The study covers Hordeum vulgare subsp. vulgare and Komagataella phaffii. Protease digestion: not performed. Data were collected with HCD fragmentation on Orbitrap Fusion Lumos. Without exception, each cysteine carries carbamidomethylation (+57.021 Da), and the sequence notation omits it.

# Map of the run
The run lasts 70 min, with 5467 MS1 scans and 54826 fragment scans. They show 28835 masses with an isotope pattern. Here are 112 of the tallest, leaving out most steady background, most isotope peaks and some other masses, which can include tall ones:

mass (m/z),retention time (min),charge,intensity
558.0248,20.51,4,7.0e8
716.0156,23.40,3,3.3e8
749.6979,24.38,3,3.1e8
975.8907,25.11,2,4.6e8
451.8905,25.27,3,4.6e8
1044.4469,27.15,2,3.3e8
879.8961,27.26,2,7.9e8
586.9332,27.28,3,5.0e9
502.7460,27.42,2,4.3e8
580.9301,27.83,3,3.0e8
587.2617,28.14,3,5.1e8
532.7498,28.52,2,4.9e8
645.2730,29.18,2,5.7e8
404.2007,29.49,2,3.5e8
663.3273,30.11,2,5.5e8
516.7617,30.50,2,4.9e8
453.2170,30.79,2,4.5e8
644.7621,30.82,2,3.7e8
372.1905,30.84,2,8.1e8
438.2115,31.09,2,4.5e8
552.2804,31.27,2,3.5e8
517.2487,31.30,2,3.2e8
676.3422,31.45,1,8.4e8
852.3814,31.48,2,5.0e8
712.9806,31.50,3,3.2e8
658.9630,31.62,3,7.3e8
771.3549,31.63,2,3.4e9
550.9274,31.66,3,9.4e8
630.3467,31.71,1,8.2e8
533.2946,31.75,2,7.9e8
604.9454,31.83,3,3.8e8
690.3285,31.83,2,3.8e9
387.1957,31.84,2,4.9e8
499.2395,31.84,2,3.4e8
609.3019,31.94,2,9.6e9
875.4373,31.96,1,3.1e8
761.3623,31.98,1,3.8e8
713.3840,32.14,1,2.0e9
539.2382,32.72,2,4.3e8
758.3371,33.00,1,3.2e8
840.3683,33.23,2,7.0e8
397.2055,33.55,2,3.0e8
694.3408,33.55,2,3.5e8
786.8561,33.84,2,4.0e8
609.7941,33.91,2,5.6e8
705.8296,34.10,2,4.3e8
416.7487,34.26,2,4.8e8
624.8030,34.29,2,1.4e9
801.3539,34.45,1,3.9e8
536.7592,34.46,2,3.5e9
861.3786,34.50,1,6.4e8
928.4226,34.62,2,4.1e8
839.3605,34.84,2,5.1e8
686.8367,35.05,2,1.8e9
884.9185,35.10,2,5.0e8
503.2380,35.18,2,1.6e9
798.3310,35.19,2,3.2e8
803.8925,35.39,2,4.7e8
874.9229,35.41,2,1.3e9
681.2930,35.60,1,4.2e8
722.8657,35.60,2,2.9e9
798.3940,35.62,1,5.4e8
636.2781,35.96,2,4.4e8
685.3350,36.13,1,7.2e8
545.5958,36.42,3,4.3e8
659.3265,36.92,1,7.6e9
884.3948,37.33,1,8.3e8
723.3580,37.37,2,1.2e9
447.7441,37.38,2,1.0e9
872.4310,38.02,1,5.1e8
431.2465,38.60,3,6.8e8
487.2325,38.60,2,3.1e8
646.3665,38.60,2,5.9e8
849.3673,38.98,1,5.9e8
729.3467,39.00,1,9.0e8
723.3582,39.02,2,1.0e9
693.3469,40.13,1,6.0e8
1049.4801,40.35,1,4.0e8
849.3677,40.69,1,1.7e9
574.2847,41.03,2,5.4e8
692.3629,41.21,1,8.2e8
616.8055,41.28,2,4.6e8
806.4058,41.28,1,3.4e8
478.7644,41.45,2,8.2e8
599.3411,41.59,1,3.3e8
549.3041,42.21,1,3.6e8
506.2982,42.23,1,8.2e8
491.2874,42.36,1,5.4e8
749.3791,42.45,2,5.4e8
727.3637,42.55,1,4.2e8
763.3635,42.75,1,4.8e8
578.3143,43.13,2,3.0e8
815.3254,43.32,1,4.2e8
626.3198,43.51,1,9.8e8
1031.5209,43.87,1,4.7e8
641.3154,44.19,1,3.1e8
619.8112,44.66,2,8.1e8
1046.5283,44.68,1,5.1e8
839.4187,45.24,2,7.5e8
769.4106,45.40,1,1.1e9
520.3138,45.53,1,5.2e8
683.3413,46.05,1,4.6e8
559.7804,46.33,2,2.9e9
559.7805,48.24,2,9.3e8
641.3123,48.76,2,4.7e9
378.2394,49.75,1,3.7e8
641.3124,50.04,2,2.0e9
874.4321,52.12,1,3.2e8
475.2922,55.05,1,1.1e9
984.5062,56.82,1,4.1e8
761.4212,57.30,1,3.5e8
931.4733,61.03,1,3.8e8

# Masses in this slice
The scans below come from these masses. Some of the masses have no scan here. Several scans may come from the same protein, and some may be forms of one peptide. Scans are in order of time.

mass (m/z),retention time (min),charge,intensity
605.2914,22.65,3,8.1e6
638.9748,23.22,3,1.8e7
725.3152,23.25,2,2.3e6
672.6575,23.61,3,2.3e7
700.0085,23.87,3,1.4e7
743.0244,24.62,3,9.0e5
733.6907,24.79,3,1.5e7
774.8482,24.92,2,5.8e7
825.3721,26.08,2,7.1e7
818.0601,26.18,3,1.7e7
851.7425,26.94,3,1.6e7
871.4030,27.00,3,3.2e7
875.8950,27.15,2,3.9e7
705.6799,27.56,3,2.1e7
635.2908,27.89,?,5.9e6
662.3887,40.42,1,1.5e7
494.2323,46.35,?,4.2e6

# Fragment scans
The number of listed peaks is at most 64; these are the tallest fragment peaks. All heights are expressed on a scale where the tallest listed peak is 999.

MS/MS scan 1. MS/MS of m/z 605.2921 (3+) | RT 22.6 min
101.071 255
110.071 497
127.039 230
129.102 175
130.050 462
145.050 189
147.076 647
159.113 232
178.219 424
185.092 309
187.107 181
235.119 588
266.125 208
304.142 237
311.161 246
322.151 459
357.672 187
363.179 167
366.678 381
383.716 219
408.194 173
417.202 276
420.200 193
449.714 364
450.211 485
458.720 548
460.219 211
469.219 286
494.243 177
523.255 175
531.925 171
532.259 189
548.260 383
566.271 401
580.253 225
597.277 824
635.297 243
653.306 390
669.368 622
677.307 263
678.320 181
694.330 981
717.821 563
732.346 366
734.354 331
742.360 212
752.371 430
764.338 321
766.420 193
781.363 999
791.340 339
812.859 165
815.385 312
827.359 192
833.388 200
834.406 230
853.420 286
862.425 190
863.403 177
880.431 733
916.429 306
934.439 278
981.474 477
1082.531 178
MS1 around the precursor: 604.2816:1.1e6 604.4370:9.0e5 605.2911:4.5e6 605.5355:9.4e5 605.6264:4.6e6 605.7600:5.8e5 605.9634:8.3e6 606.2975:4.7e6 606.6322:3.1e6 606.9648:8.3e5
Top hit: SPHPGQQTTVSPHQGQQ
Conf.: 0.99
Other candidates: none in contention
Fragment ions:
101.071 255 immonium Q
110.071 497 immonium H
127.039 230 ?
129.102 175 ?
130.050 462 y1-NH3
145.050 189 ?
147.076 647 y1
159.113 232 internal VS-CO
178.219 424 ?
185.092 309 b2
187.107 181 internal VS
235.119 588 internal PH
266.125 208 internal HQ
304.142 237 b3-H2O
311.161 246 ?
322.151 459 b3
357.672 187 b7-H2O^2
363.179 167 internal PHQ
366.678 381 b7^2
383.716 219 ?
408.194 173 b8-H2O^2
417.202 276 b8^2
420.200 193 internal HPGQ
449.714 364 ?
450.211 485 internal SPHQ
458.720 548 b9-H2O^2
460.219 211 y4
469.219 286 ?
494.243 177 ?
523.255 175 ?
531.925 171 ?
532.259 189 ?
548.260 383 internal PHQGQ
566.271 401 ?
580.253 225 y5-NH3
597.277 824 y5
635.297 243 ?
653.306 390 ?
669.368 622 ?
677.307 263 y6-NH3
678.320 181 ?
694.330 981 y6
717.821 563 ?
732.346 366 b7
734.354 331 ?
742.360 212 ?
752.371 430 ?
764.338 321 y7-NH3
766.420 193 ?
781.363 999 y7
791.340 339 ?
812.859 165 ?
815.385 312 y15^2
827.359 192 ?
833.388 200 b8
834.406 230 b16^2
853.420 286 ?
862.425 190 y8-H2O
863.403 177 y8-NH3
880.431 733 y8
916.429 306 b9-H2O
934.439 278 b9
981.474 477 y9
1082.531 178 y10

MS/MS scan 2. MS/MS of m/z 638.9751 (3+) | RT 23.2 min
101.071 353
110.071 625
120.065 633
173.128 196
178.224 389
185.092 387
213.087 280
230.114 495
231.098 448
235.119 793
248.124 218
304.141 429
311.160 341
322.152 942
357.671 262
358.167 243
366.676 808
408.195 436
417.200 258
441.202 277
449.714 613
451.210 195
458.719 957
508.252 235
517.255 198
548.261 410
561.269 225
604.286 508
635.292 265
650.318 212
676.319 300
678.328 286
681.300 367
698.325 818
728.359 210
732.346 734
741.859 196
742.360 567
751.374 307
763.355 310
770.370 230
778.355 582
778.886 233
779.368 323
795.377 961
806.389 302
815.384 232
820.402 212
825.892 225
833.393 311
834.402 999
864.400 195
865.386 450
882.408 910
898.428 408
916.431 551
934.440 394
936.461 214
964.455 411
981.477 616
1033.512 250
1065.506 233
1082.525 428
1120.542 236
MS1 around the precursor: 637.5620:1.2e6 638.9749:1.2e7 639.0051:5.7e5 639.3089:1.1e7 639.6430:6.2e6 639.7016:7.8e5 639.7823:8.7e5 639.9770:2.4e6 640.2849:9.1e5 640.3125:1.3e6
Compared with scan 1, the neutral mass is about 101.05 Da heavier. Recurring here: scan 1's b2, b3, b7, b7^2, b8, b8^2, b9 and b16^2. Moved by the same mass: scan 1's y1 to 248.124 (y2 here), y4 to 561.269 (y5 here), y5 to 698.325 (y6 here), y6 to 795.377 (y7 here), y7 to 882.408 (y8 here).
Top hit: SPHPGQQTTVSPHQGQQT
Conf.: 0.99
Other candidates: none in contention
Fragment ions:
101.071 353 immonium Q
110.071 625 immonium H
120.065 633 y1
173.128 196 ?
178.224 389 ?
185.092 387 b2
213.087 280 ?
230.114 495 y2-H2O
231.098 448 y2-NH3
235.119 793 internal PH
248.124 218 y2
304.141 429 b3-H2O
311.160 341 ?
322.152 942 b3
357.671 262 b7-H2O^2
358.167 243 ?
366.676 808 b7^2
408.195 436 b8-H2O^2
417.200 258 b8^2
441.202 277 ?
449.714 613 ?
451.210 195 internal HQGQ
458.719 957 b9-H2O^2
508.252 235 b10-H2O^2
517.255 198 b10^2
548.261 410 internal PHQGQ
561.269 225 y5
604.286 508 b6
635.292 265 ?
650.318 212 ?
676.319 300 internal PHQGQQ
678.328 286 ?
681.300 367 y6-NH3
698.325 818 y6
728.359 210 ?
732.346 734 b7
741.859 196 b14^2
742.360 567 ?
751.374 307 ?
763.355 310 ?
770.370 230 b15^2
778.355 582 y7-NH3
778.886 233 ?
779.368 323 ?
795.377 961 y7
806.389 302 ?
815.384 232 b8-H2O
820.402 212 ?
825.892 225 b16-NH3^2
833.393 311 b8
834.402 999 b16^2
864.400 195 y8-H2O
865.386 450 y8-NH3
882.408 910 y8
898.428 408 b17^2
916.431 551 b9-H2O
934.440 394 b9
936.461 214 ?
964.455 411 y9-NH3
981.477 616 y9
1033.512 250 b10
1065.506 233 y10-NH3
1082.525 428 y10
1120.542 236 b11

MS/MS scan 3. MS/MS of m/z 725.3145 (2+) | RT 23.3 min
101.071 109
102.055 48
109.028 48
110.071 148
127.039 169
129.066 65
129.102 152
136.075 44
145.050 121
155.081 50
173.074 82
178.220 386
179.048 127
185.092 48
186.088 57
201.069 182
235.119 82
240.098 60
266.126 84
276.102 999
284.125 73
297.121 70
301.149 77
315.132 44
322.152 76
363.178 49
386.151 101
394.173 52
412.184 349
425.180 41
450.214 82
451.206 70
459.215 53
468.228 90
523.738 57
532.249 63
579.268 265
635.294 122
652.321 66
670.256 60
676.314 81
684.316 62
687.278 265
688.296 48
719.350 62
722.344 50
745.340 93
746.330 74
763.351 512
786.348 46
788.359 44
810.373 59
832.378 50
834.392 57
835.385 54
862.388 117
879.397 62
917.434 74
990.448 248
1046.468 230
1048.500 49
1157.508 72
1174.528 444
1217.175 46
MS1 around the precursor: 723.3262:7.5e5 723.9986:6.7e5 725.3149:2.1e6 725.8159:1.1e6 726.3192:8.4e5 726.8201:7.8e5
Top hit: SPHQGQQPGEQPC
Conf.: 0.99
Other candidates: none in contention
Fragment ions:
101.071 109 immonium Q
102.055 48 immonium E
109.028 48 ?
110.071 148 immonium H
127.039 169 ?
129.066 65 ?
129.102 152 ?
136.075 44 ?
145.050 121 ?
155.081 50 internal PG
173.074 82 ?
178.220 386 ?
179.048 127 y1
185.092 48 b2
186.088 57 internal QG
201.069 182 ?
235.119 82 internal PH
240.098 60 ?
266.126 84 internal HQ
276.102 999 y2
284.125 73 internal PGE
297.121 70 internal GEQ-H2O
301.149 77 ?
315.132 44 internal GEQ
322.152 76 b3
363.178 49 internal PHQ
386.151 101 y3-H2O
394.173 52 ?
412.184 349 internal QPGE
425.180 41 ?
450.214 82 b4
451.206 70 internal HQGQ
459.215 53 b9^2
468.228 90 ?
523.738 57 b10^2
532.249 63 ?
579.268 265 ?
635.294 122 b6
652.321 66 ?
670.256 60 y6-NH3
676.314 81 internal PHQGQQ
684.316 62 ?
687.278 265 y6
688.296 48 ?
719.350 62 ?
722.344 50 ?
745.340 93 b7-H2O
746.330 74 b7-NH3
763.351 512 b7
786.348 46 ?
788.359 44 ?
810.373 59 ?
832.378 50 ?
834.392 57 ?
835.385 54 ?
862.388 117 ?
879.397 62 ?
917.434 74 b9
990.448 248 ?
1046.468 230 b10
1048.500 49 ?
1157.508 72 b11-NH3
1174.528 444 b11
1217.175 46 ?

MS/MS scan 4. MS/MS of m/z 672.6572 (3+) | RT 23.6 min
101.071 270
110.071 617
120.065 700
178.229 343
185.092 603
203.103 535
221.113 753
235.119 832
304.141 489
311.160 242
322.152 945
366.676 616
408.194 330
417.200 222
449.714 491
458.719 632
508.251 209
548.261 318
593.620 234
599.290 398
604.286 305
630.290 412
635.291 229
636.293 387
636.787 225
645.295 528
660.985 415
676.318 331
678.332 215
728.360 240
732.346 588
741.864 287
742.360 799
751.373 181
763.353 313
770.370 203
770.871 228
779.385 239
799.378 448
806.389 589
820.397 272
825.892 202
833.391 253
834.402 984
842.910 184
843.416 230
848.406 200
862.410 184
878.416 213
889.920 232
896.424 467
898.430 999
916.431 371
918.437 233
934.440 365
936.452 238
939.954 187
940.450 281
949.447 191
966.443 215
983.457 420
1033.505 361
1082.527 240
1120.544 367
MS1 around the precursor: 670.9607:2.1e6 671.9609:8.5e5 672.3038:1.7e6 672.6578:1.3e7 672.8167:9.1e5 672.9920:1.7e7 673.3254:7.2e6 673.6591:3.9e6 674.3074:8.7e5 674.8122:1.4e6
Relative to scan 2, the neutral mass is about 101.05 Da heavier. The peaks in common include scan 2's b9, b10, b11, b14^2, b15^2, b16^2, b17^2 and y1. Shifted by that mass: scan 2's y6 to 799.378 (y7 here), y7 to 896.424 (y8 here), y8 to 983.457 (y9 here), y9 to 1082.527 (y10 here).
Top hit: SPHPGQQTTVSPHQGQQTT
Conf.: 0.99
Other candidates: none in contention
Fragment ions:
101.071 270 immonium Q
110.071 617 immonium H
120.065 700 y1
178.229 343 ?
185.092 603 b2
203.103 535 y2-H2O
221.113 753 y2
235.119 832 internal PH
304.141 489 b3-H2O
311.160 242 ?
322.152 945 b3
366.676 616 b7^2
408.194 330 b8-H2O^2
417.200 222 b8^2
449.714 491 ?
458.719 632 b9-H2O^2
508.251 209 b10-H2O^2
548.261 318 internal PHQGQ
593.620 234 ?
599.290 398 ?
604.286 305 b6
630.290 412 ?
635.291 229 ?
636.293 387 ?
636.787 225 ?
645.295 528 ?
660.985 415 ?
676.318 331 internal PHQGQQ
678.332 215 ?
728.360 240 ?
732.346 588 b7
741.864 287 b14^2
742.360 799 ?
751.373 181 ?
763.353 313 ?
770.370 203 b15^2
770.871 228 y14^2
779.385 239 ?
799.378 448 y7
806.389 589 ?
820.397 272 ?
825.892 202 b16-NH3^2
833.391 253 b8
834.402 984 b16^2
842.910 184 ?
843.416 230 ?
848.406 200 ?
862.410 184 ?
878.416 213 y8-H2O
889.920 232 b17-NH3^2
896.424 467 y8
898.430 999 b17^2
916.431 371 y17^2
918.437 233 ?
934.440 365 b9
936.452 238 ?
939.954 187 b18-H2O^2
940.450 281 b18-NH3^2
949.447 191 ?
966.443 215 ?
983.457 420 y9
1033.505 361 b10
1082.527 240 y10
1120.544 367 b11

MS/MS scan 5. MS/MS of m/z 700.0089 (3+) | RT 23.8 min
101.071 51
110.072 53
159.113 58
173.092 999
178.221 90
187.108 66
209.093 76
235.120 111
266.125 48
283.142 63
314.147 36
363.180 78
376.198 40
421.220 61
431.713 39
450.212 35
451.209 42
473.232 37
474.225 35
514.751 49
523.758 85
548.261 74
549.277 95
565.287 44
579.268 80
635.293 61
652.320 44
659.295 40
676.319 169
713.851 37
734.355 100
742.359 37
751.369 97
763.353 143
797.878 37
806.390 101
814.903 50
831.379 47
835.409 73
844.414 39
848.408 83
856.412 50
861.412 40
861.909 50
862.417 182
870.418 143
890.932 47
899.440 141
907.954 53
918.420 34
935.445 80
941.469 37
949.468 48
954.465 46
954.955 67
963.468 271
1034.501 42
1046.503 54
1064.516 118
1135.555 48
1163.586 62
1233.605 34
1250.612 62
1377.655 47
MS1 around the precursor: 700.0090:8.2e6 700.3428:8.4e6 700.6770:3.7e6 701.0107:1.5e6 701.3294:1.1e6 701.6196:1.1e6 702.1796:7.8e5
Top hit: VSPHQGQQTTVSPHQGQQPG
Conf.: 0.99
Other candidates: none in contention
Fragment ions:
101.071 51 immonium Q
110.072 53 immonium H
159.113 58 a2
173.092 999 y2
178.221 90 ?
187.108 66 b2
209.093 76 ?
235.120 111 internal PH
266.125 48 internal HQ
283.142 63 y3-H2O
314.147 36 internal QGQ
363.180 78 internal PHQ
376.198 40 ?
421.220 61 b4
431.713 39 b8^2
450.212 35 internal SPHQ
451.209 42 internal HQGQ
473.232 37 b9-H2O^2
474.225 35 ?
514.751 49 ?
523.758 85 b10-H2O^2
548.261 74 internal PHQGQ
549.277 95 b5
565.287 44 ?
579.268 80 ?
635.293 61 ?
652.320 44 ?
659.295 40 ?
676.319 169 internal PHQGQQ
713.851 37 ?
734.355 100 b7
742.359 37 ?
751.369 97 ?
763.353 143 ?
797.878 37 ?
806.390 101 ?
814.903 50 ?
831.379 47 y8-NH3
835.409 73 b16^2
844.414 39 b8-H2O
848.408 83 y8
856.412 50 ?
861.412 40 ?
861.909 50 ?
862.417 182 b8
870.418 143 ?
890.932 47 b17-NH3^2
899.440 141 b17^2
907.954 53 ?
918.420 34 y9-NH3
935.445 80 y9
941.469 37 ?
949.468 48 ?
954.465 46 b18-H2O^2
954.955 67 b18-NH3^2
963.468 271 b9
1034.501 42 y10
1046.503 54 b10-H2O
1064.516 118 b10
1135.555 48 y11
1163.586 62 b11
1233.605 34 b12-NH3
1250.612 62 b12
1377.655 47 ?

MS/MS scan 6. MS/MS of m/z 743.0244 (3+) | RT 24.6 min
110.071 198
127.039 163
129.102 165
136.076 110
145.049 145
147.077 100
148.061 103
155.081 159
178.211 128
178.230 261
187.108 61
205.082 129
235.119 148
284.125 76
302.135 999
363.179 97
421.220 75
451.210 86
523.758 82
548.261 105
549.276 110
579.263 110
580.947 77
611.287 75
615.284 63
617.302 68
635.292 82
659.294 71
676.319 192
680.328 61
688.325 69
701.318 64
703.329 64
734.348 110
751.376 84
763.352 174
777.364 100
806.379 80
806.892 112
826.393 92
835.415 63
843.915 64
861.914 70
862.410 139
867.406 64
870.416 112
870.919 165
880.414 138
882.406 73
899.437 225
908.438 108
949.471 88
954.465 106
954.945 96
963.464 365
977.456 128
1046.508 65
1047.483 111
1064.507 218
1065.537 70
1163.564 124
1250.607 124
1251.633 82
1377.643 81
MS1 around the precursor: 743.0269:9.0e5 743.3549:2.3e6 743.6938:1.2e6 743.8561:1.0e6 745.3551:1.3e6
Against scan 5, this peptide measures about 129.05 Da heavier. The peaks in common include scan 5's b7, b8, b9, b10, b11, b12, b16^2 and b17^2. Shifted by that mass: scan 5's y2 to 302.135 (y3 here), y8 to 977.456 (y9 here).
Top hit: VSPHQGQQTTVSPHQGQQPGE
Conf.: 0.99
Other candidates: none in contention
Fragment ions:
110.071 198 immonium H
127.039 163 ?
129.102 165 ?
136.076 110 ?
145.049 145 ?
147.077 100 ?
148.061 103 y1
155.081 159 internal PG
178.211 128 ?
178.230 261 ?
187.108 61 b2
205.082 129 y2
235.119 148 internal PH
284.125 76 y3-H2O
302.135 999 y3
363.179 97 internal PHQ
421.220 75 b4
451.210 86 ?
523.758 82 b10-H2O^2
548.261 105 internal PHQGQ
549.276 110 b5
579.263 110 ?
580.947 77 ?
611.287 75 ?
615.284 63 y6
617.302 68 b12-NH3^2
635.292 82 ?
659.294 71 ?
676.319 192 internal PHQGQQ
680.328 61 ?
688.325 69 ?
701.318 64 ?
703.329 64 ?
734.348 110 b7
751.376 84 ?
763.352 174 ?
777.364 100 ?
806.379 80 ?
806.892 112 b15^2
826.393 92 b16-H2O^2
835.415 63 b16^2
843.915 64 ?
861.914 70 ?
862.410 139 b8
867.406 64 ?
870.416 112 ?
870.919 165 ?
880.414 138 ?
882.406 73 ?
899.437 225 b17^2
908.438 108 ?
949.471 88 ?
954.465 106 b18-H2O^2
954.945 96 b18-NH3^2
963.464 365 b9
977.456 128 y9
1046.508 65 b10-H2O
1047.483 111 b10-NH3
1064.507 218 b10
1065.537 70 ?
1163.564 124 b11
1250.607 124 b12
1251.633 82 ?
1377.643 81 ?

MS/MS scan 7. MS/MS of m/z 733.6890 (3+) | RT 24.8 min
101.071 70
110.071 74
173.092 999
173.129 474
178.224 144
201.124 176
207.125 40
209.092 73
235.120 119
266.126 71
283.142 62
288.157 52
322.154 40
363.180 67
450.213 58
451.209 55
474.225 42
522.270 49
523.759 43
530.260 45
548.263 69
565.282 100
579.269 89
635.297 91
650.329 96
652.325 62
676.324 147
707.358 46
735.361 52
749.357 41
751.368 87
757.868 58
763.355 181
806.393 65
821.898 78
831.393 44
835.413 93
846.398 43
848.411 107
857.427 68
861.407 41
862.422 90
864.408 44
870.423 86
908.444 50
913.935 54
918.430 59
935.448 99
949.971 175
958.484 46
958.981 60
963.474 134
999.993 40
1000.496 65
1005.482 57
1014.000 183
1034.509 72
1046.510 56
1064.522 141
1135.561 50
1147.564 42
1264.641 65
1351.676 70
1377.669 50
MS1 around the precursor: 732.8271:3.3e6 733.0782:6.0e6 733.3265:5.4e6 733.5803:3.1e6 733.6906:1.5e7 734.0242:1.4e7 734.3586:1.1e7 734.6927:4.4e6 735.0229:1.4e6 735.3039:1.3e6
Relative to scan 5, this peptide measures about 101.04 Da heavier. The peaks in common include that scan's y2, y8, y9, y10 and y11. Shifted by that mass: scan 5's b2 to 288.157 (b3 here), b4 to 522.270 (b5 here), b5 to 650.329 (b6 here), b7 to 835.413 (b8 here), b8 to 963.474 (b9 here).
Top hit: TVSPHQGQQTTVSPHQGQQPG
Conf.: 0.99
Other candidates: none in contention
Fragment ions:
101.071 70 immonium Q
110.071 74 immonium H
173.092 999 y2
173.129 474 a2
178.224 144 ?
201.124 176 b2
207.125 40 internal PH-CO
209.092 73 ?
235.120 119 internal PH
266.126 71 internal HQ
283.142 62 y3-H2O
288.157 52 b3
322.154 40 internal SPH
363.180 67 internal PHQ
450.213 58 internal SPHQ
451.209 55 internal HQGQ
474.225 42 ?
522.270 49 b5
523.759 43 b10-H2O^2
530.260 45 ?
548.263 69 internal PHQGQ
565.282 100 ?
579.269 89 ?
635.297 91 ?
650.329 96 b6
652.325 62 ?
676.324 147 internal PHQGQQ
707.358 46 b7
735.361 52 ?
749.357 41 ?
751.368 87 ?
757.868 58 ?
763.355 181 ?
806.393 65 ?
821.898 78 ?
831.393 44 y8-NH3
835.413 93 b8
846.398 43 ?
848.411 107 y8
857.427 68 b16^2
861.407 41 ?
862.422 90 ?
864.408 44 ?
870.423 86 ?
908.444 50 ?
913.935 54 ?
918.430 59 y9-NH3
935.448 99 y9
949.971 175 b18^2
958.484 46 ?
958.981 60 ?
963.474 134 b9
999.993 40 y19^2
1000.496 65 y19^2+i
1005.482 57 b19-NH3^2
1014.000 183 b19^2
1034.509 72 y10
1046.510 56 b10-H2O
1064.522 141 b10
1135.561 50 y11
1147.564 42 b11-H2O
1264.641 65 b12
1351.676 70 b13
1377.669 50 ?

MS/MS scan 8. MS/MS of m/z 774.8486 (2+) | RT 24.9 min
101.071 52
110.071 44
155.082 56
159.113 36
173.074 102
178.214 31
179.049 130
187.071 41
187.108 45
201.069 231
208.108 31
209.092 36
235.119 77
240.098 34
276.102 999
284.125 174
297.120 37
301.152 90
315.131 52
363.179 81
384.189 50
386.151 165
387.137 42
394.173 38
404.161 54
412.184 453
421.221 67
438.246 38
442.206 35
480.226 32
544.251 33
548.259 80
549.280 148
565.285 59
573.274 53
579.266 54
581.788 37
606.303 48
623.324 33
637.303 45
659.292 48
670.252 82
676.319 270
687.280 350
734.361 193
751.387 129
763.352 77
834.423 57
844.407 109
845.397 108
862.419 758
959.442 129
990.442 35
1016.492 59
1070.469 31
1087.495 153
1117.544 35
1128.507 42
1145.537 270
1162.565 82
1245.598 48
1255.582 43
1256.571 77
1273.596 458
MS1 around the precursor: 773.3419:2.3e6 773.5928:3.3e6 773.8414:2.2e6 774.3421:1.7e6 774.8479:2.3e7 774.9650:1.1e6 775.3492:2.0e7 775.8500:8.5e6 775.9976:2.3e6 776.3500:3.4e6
Against scan 3, the neutral mass is about 99.07 Da heavier. Recurring here: scan 3's y1, y2 and y6. Moved by the same mass: scan 3's b3 to 421.221 (b4 here), b4 to 549.280 (b5 here), b6 to 734.361 (b7 here), b7 to 862.419 (b8 here), b9 to 1016.492 (b10 here).
Top hit: VSPHQGQQPGEQPC
Conf.: 0.99
Other candidates: none in contention
Fragment ions:
101.071 52 immonium Q
110.071 44 immonium H
155.082 56 internal PG
159.113 36 a2
173.074 102 ?
178.214 31 ?
179.049 130 y1
187.071 41 internal GE
187.108 45 b2
201.069 231 ?
208.108 31 ?
209.092 36 ?
235.119 77 internal PH
240.098 34 ?
276.102 999 y2
284.125 174 internal PGE
297.120 37 internal GEQ-H2O
301.152 90 ?
315.131 52 internal GEQ
363.179 81 internal PHQ
384.189 50 ?
386.151 165 y3-H2O
387.137 42 y3-NH3
394.173 38 ?
404.161 54 y3
412.184 453 internal QPGE
421.221 67 b4
438.246 38 ?
442.206 35 internal QGQQ
480.226 32 ?
544.251 33 ?
548.259 80 internal PHQGQ
549.280 148 b5
565.285 59 ?
573.274 53 b11^2
579.266 54 ?
581.788 37 ?
606.303 48 b6
623.324 33 ?
637.303 45 b12^2
659.292 48 ?
670.252 82 y6-NH3
676.319 270 internal PHQGQQ
687.280 350 y6
734.361 193 b7
751.387 129 ?
763.352 77 ?
834.423 57 a8
844.407 109 b8-H2O
845.397 108 b8-NH3
862.419 758 b8
959.442 129 ?
990.442 35 ?
1016.492 59 b10
1070.469 31 ?
1087.495 153 ?
1117.544 35 a11
1128.507 42 b11-NH3
1145.537 270 b11
1162.565 82 ?
1245.598 48 a12
1255.582 43 b12-H2O
1256.571 77 b12-NH3
1273.596 458 b12

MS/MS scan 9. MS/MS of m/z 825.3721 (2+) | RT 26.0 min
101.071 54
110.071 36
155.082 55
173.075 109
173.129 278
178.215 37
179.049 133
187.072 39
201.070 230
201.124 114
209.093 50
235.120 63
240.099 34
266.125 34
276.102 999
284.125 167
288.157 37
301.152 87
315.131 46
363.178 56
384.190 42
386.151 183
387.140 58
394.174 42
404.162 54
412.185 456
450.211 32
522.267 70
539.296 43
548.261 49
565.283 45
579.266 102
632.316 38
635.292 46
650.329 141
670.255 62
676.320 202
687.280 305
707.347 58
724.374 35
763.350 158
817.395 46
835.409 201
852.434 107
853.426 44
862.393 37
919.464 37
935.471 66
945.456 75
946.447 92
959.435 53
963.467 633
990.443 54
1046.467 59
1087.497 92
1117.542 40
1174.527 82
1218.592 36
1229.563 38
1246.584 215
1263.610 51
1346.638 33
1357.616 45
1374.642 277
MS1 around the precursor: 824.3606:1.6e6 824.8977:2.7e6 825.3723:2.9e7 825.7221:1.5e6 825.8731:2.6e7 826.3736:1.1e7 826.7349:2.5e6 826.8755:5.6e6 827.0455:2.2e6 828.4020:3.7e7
Compared with scan 8, this peptide measures about 101.05 Da heavier. Shared peaks include that scan's y1, y2, y3 and y6. Moved by the same mass: that scan's b2 to 288.157 (b3 here), b4 to 522.267 (b5 here), b5 to 650.329 (b6 here), b6 to 707.347 (b7 here), b7 to 835.409 (b8 here).
Top hit: TVSPHQGQQPGEQPC
Conf.: 0.99
Other candidates: none in contention
Fragment ions:
101.071 54 immonium Q
110.071 36 immonium H
155.082 55 internal PG
173.075 109 ?
173.129 278 a2
178.215 37 ?
179.049 133 y1
187.072 39 internal GE
201.070 230 ?
201.124 114 b2
209.093 50 ?
235.120 63 internal PH
240.099 34 ?
266.125 34 internal HQ
276.102 999 y2
284.125 167 internal PGE
288.157 37 b3
301.152 87 ?
315.131 46 internal GEQ
363.178 56 internal PHQ
384.190 42 ?
386.151 183 y3-H2O
387.140 58 ?
394.174 42 ?
404.162 54 y3
412.185 456 internal QPGE
450.211 32 internal SPHQ
522.267 70 b5
539.296 43 ?
548.261 49 internal PHQGQ
565.283 45 ?
579.266 102 ?
632.316 38 b6-H2O
635.292 46 ?
650.329 141 b6
670.255 62 y6-NH3
676.320 202 internal PHQGQQ
687.280 305 y6
707.347 58 b7
724.374 35 ?
763.350 158 ?
817.395 46 b8-H2O
835.409 201 b8
852.434 107 ?
853.426 44 ?
862.393 37 ?
919.464 37 ?
935.471 66 a9
945.456 75 b9-H2O
946.447 92 b9-NH3
959.435 53 ?
963.467 633 b9
990.443 54 ?
1046.467 59 ?
1087.497 92 ?
1117.542 40 b11
1174.527 82 ?
1218.592 36 a12
1229.563 38 b12-NH3
1246.584 215 b12
1263.610 51 ?
1346.638 33 ?
1357.616 45 b13-NH3
1374.642 277 b13

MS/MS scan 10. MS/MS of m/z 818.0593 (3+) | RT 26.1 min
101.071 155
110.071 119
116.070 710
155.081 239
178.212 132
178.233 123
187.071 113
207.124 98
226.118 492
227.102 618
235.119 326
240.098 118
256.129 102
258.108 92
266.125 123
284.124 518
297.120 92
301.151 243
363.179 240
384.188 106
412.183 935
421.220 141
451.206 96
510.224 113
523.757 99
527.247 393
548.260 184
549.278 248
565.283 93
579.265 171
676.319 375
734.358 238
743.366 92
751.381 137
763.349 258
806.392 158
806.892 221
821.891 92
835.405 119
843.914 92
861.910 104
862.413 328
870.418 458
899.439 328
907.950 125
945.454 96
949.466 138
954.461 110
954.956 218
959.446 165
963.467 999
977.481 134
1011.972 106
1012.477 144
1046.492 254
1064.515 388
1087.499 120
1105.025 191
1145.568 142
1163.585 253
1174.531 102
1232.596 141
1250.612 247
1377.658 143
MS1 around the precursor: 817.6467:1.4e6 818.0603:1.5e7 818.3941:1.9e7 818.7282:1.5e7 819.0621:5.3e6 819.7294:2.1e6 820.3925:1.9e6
Against scan 6, this peptide measures about 225.10 Da heavier. The peaks in common include scan 6's b8, b9, b10, b11, b12, b15^2, b16^2 and b17^2. Moved by the same mass: that scan's y3 to 527.247 (y5 here).
Top hit: VSPHQGQQTTVSPHQGQQPGEQP
Conf.: 0.99
Other candidates: none in contention
Fragment ions:
101.071 155 immonium Q
110.071 119 immonium H
116.070 710 y1
155.081 239 internal PG
178.212 132 ?
178.233 123 ?
187.071 113 internal GE
207.124 98 internal PH-CO
226.118 492 y2-H2O
227.102 618 y2-NH3
235.119 326 internal PH
240.098 118 internal EQ-H2O
256.129 102 ?
258.108 92 internal EQ
266.125 123 internal HQ
284.124 518 internal PGE
297.120 92 ?
301.151 243 ?
363.179 240 internal PHQ
384.188 106 ?
412.183 935 y4-H2O
421.220 141 b4
451.206 96 internal HQGQ
510.224 113 y5-NH3
523.757 99 b10-H2O^2
527.247 393 y5
548.260 184 internal PHQGQ
549.278 248 b5
565.283 93 ?
579.265 171 ?
676.319 375 internal PHQGQQ
734.358 238 b7
743.366 92 ?
751.381 137 ?
763.349 258 ?
806.392 158 ?
806.892 221 b15^2
821.891 92 ?
835.405 119 b16^2
843.914 92 ?
861.910 104 ?
862.413 328 b8
870.418 458 ?
899.439 328 b17^2
907.950 125 ?
945.454 96 b9-H2O
949.466 138 ?
954.461 110 b18-H2O^2
954.956 218 b18-NH3^2
959.446 165 ?
963.467 999 b9
977.481 134 ?
1011.972 106 ?
1012.477 144 ?
1046.492 254 b10-H2O
1064.515 388 b10
1087.499 120 y10-H2O
1105.025 191 b21^2
1145.568 142 b11-H2O
1163.585 253 b11
1174.531 102 ?
1232.596 141 b12-H2O
1250.612 247 b12
1377.658 143 ?

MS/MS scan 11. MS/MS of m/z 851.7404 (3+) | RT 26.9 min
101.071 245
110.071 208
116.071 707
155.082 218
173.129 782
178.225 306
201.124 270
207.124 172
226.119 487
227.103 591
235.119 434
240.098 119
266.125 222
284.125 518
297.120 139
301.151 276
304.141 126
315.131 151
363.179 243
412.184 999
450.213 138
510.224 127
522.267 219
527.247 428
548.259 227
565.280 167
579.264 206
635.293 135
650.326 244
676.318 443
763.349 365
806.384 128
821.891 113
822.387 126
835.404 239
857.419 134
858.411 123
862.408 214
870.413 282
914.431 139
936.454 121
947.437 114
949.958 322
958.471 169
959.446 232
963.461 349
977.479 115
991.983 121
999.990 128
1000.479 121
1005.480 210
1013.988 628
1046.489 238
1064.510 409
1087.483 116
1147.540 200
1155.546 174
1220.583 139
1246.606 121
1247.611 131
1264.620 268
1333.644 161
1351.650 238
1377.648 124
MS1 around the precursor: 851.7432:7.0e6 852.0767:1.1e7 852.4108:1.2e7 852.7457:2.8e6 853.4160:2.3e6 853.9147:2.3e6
Against scan 10, the neutral mass is about 101.04 Da heavier. Shared peaks include that scan's y1 and y5. Shifted by that mass: scan 10's b4 to 522.267 (b5 here), b5 to 650.326 (b6 here), b7 to 835.404 (b8 here), b8 to 963.461 (b9 here), b9 to 1064.510 (b10 here).
Top hit: TVSPHQGQQTTVSPHQGQQPGEQP
Conf.: 0.99
Other candidates: none in contention
Fragment ions:
101.071 245 immonium Q
110.071 208 immonium H
116.071 707 y1
155.082 218 internal PG
173.129 782 a2
178.225 306 ?
201.124 270 b2
207.124 172 internal PH-CO
226.119 487 y2-H2O
227.103 591 y2-NH3
235.119 434 internal PH
240.098 119 ?
266.125 222 internal HQ
284.125 518 internal PGE
297.120 139 internal GEQ-H2O
301.151 276 ?
304.141 126 ?
315.131 151 internal GEQ
363.179 243 internal PHQ
412.184 999 y4-H2O
450.213 138 ?
510.224 127 y5-NH3
522.267 219 b5
527.247 428 y5
548.259 227 internal PHQGQ
565.280 167 ?
579.264 206 ?
635.293 135 ?
650.326 244 b6
676.318 443 internal PHQGQQ
763.349 365 ?
806.384 128 ?
821.891 113 ?
822.387 126 ?
835.404 239 b8
857.419 134 b16^2
858.411 123 ?
862.408 214 ?
870.413 282 ?
914.431 139 ?
936.454 121 ?
947.437 114 ?
949.958 322 b18^2
958.471 169 ?
959.446 232 ?
963.461 349 b9
977.479 115 ?
991.983 121 ?
999.990 128 ?
1000.479 121 ?
1005.480 210 b19-NH3^2
1013.988 628 b19^2
1046.489 238 ?
1064.510 409 b10
1087.483 116 y10-H2O
1147.540 200 b11-H2O
1155.546 174 b22^2
1220.583 139 ?
1246.606 121 b12-H2O
1247.611 131 b12-NH3
1264.620 268 b12
1333.644 161 b13-H2O
1351.650 238 b13
1377.648 124 ?

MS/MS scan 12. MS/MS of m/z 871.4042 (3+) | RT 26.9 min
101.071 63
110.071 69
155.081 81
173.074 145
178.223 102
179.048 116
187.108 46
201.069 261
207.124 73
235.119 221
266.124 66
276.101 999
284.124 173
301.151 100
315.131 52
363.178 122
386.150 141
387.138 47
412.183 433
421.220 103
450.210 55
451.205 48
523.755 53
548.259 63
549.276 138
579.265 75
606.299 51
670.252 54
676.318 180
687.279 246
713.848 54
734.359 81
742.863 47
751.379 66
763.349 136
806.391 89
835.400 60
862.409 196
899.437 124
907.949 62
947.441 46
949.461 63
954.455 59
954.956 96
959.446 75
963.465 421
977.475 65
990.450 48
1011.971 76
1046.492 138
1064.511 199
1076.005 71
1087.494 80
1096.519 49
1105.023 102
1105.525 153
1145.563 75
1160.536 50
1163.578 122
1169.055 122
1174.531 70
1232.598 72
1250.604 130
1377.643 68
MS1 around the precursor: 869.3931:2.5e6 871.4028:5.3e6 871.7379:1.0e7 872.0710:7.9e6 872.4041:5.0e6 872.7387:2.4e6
Relative to scan 10, the neutral mass is about 160.03 Da heavier. Shared peaks include scan 10's b8, b9, b10, b11, b12, b16^2, b17^2 and b21^2. Shifted by that mass: that scan's y1 to 276.101 (y2 here), y5 to 687.279 (y6 here).
Top hit: VSPHQGQQTTVSPHQGQQPGEQPC
Conf.: 0.99
Other candidates: none in contention
Fragment ions:
101.071 63 immonium Q
110.071 69 immonium H
155.081 81 internal PG
173.074 145 ?
178.223 102 ?
179.048 116 y1
187.108 46 b2
201.069 261 ?
207.124 73 internal PH-CO
235.119 221 internal PH
266.124 66 internal HQ
276.101 999 y2
284.124 173 internal PGE
301.151 100 ?
315.131 52 internal GEQ
363.178 122 internal PHQ
386.150 141 y3-H2O
387.138 47 y3-NH3
412.183 433 internal QPGE
421.220 103 b4
450.210 55 internal SPHQ
451.205 48 internal HQGQ
523.755 53 b10-H2O^2
548.259 63 internal PHQGQ
549.276 138 b5
579.265 75 ?
606.299 51 b6
670.252 54 y6-NH3
676.318 180 internal PHQGQQ
687.279 246 y6
713.848 54 ?
734.359 81 b7
742.863 47 b14^2
751.379 66 ?
763.349 136 ?
806.391 89 ?
835.400 60 b16^2
862.409 196 b8
899.437 124 b17^2
907.949 62 ?
947.441 46 ?
949.461 63 ?
954.455 59 b18-H2O^2
954.956 96 b18-NH3^2
959.446 75 ?
963.465 421 b9
977.475 65 ?
990.450 48 ?
1011.971 76 ?
1046.492 138 b10-H2O
1064.511 199 b10
1076.005 71 ?
1087.494 80 y20-H2O^2
1096.519 49 b21-NH3^2
1105.023 102 b21^2
1105.525 153 b21^2+i
1145.563 75 b11-H2O
1160.536 50 b22-NH3^2
1163.578 122 b11
1169.055 122 b22^2
1174.531 70 ?
1232.598 72 b12-H2O
1250.604 130 b12
1377.643 68 ?

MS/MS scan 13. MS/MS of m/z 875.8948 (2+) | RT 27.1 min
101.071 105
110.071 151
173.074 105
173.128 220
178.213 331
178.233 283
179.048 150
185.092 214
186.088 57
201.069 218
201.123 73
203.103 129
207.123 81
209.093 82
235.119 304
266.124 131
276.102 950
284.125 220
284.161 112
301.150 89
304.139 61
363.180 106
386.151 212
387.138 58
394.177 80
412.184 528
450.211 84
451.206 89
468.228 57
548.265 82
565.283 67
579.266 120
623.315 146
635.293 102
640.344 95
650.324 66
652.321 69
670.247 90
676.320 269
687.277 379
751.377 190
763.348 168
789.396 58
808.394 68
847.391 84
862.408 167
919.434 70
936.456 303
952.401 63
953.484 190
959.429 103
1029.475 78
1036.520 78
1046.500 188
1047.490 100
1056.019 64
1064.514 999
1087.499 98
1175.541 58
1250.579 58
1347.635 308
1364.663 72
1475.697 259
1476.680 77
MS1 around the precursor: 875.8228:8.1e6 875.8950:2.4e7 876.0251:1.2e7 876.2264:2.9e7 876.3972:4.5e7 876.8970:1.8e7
Against scan 9, this peptide measures about 101.05 Da heavier. Recurring here: scan 9's y1, y2 and y6. Moved by the same mass: that scan's b5 to 623.315 (b6 here), b6 to 751.377 (b7 here), b7 to 808.394 (b8 here), b8 to 936.456 (b9 here), b9 to 1064.514 (b10 here).
Top hit: TTVSPHQGQQPGEQPC
Conf.: 0.99
Other candidates: none in contention
Fragment ions:
101.071 105 immonium Q
110.071 151 immonium H
173.074 105 ?
173.128 220 internal TV-CO
178.213 331 ?
178.233 283 ?
179.048 150 y1
185.092 214 b2-H2O
186.088 57 internal QG
201.069 218 ?
201.123 73 internal TV
203.103 129 b2
207.123 81 internal PH-CO
209.093 82 ?
235.119 304 internal PH
266.124 131 internal HQ
276.102 950 y2
284.125 220 internal PGE
284.161 112 b3-H2O
301.150 89 ?
304.139 61 ?
363.180 106 internal PHQ
386.151 212 y3-H2O
387.138 58 y3-NH3
394.177 80 ?
412.184 528 internal QPGE
450.211 84 internal SPHQ
451.206 89 internal HQGQ
468.228 57 ?
548.265 82 ?
565.283 67 ?
579.266 120 ?
623.315 146 b6
635.293 102 ?
640.344 95 ?
650.324 66 ?
652.321 69 ?
670.247 90 y6-NH3
676.320 269 internal PHQGQQ
687.277 379 y6
751.377 190 b7
763.348 168 ?
789.396 58 ?
808.394 68 b8
847.391 84 ?
862.408 167 ?
919.434 70 b9-NH3
936.456 303 b9
952.401 63 ?
953.484 190 ?
959.429 103 ?
1029.475 78 ?
1036.520 78 a10
1046.500 188 b10-H2O
1047.490 100 b10-NH3
1056.019 64 ?
1064.514 999 b10
1087.499 98 ?
1175.541 58 ?
1250.579 58 ?
1347.635 308 b13
1364.663 72 ?
1475.697 259 b14
1476.680 77 ?

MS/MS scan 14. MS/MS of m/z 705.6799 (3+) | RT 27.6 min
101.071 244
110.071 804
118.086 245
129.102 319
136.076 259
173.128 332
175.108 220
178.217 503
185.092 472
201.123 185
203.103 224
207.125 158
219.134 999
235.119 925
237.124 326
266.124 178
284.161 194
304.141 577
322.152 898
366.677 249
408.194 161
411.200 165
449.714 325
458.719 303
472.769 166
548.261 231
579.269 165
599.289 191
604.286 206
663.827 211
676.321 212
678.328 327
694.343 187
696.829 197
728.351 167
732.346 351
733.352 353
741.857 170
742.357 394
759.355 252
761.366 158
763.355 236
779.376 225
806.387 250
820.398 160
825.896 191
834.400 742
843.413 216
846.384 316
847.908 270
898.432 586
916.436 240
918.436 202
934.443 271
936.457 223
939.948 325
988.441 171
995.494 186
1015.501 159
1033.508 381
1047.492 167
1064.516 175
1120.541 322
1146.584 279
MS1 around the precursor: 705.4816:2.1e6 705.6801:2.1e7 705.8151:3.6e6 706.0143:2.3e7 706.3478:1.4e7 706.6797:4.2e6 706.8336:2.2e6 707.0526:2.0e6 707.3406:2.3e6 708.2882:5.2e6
Against scan 4, the neutral mass is about 99.07 Da heavier. Shared peaks include that scan's b6, b7, b7^2, b9, b10, b11, b14^2 and b16^2. Moved by the same mass, divided by the ion's charge: scan 4's y1 to 219.134 (y2 here), y7 to 898.432 (y8 here), y8 to 995.494 (y9 here), y14^2 to 820.398 (y15^2 here).
Top hit: SPHPGQQTTVSPHQGQQTTV
Conf.: 0.99
Other candidates: none in contention
Fragment ions:
101.071 244 immonium Q
110.071 804 immonium H
118.086 245 y1
129.102 319 ?
136.076 259 ?
173.128 332 ?
175.108 220 internal TT-CO
178.217 503 ?
185.092 472 b2
201.123 185 y2-H2O
203.103 224 internal TT
207.125 158 internal PH-CO
219.134 999 y2
235.119 925 internal PH
237.124 326 ?
266.124 178 internal HQ
284.161 194 internal VSP
304.141 577 b3-H2O
322.152 898 b3
366.677 249 b7^2
408.194 161 b8-H2O^2
411.200 165 internal PGQQ
449.714 325 ?
458.719 303 b9-H2O^2
472.769 166 ?
548.261 231 internal PHQGQ
579.269 165 ?
599.289 191 ?
604.286 206 b6
663.827 211 ?
676.321 212 internal PHQGQQ
678.328 327 ?
694.343 187 ?
696.829 197 ?
728.351 167 ?
732.346 351 b7
733.352 353 b14-NH3^2
741.857 170 b14^2
742.357 394 ?
759.355 252 ?
761.366 158 y7
763.355 236 ?
779.376 225 ?
806.387 250 ?
820.398 160 y15^2
825.896 191 b16-NH3^2
834.400 742 b16^2
843.413 216 ?
846.384 316 ?
847.908 270 ?
898.432 586 y8
916.436 240 b9-H2O
918.436 202 ?
934.443 271 b9
936.457 223 ?
939.948 325 b18-H2O^2
988.441 171 ?
995.494 186 y9
1015.501 159 b10-H2O
1033.508 381 b10
1047.492 167 ?
1064.516 175 y10-H2O
1120.541 322 b11
1146.584 279 ?

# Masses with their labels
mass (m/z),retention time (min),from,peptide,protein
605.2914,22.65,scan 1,SPHPGQQTTVSPHQGQQ,Predicted protein (F2EA67)
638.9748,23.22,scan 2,SPHPGQQTTVSPHQGQQT,Predicted protein (F2EA67)
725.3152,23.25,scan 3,SPHQGQQPGEQPC,Predicted protein (F2EA67)
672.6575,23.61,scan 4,SPHPGQQTTVSPHQGQQTT,Predicted protein (F2EA67)
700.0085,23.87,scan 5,VSPHQGQQTTVSPHQGQQPG,Predicted protein (F2EA67)
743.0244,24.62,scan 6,VSPHQGQQTTVSPHQGQQPGE,Predicted protein (F2EA67)
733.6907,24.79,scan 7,TVSPHQGQQTTVSPHQGQQPG,Predicted protein (F2EA67)
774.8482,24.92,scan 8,VSPHQGQQPGEQPC,Predicted protein (F2EA67)
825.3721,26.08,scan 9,TVSPHQGQQPGEQPC,Predicted protein (F2EA67)
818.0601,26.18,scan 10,VSPHQGQQTTVSPHQGQQPGEQP,Predicted protein (F2EA67)
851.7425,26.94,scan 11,TVSPHQGQQTTVSPHQGQQPGEQP,Predicted protein (F2EA67)
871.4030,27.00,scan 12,VSPHQGQQTTVSPHQGQQPGEQPC,Predicted protein (F2EA67)
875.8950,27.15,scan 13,TTVSPHQGQQPGEQPC,Predicted protein (F2EA67)
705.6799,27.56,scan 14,SPHPGQQTTVSPHQGQQTTV,Predicted protein (F2EA67)
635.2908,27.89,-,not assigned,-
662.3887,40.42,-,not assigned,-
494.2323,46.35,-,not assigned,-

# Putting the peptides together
- Scans 1, 2, 3, 4, 5, 6, 7, 8, 9, 10, 11, 12, 13 and 14: 14 peptides of Predicted protein (F2EA67, Hordeum vulgare). These scans cover residues 600-619 and 658-682 of its 747 residues.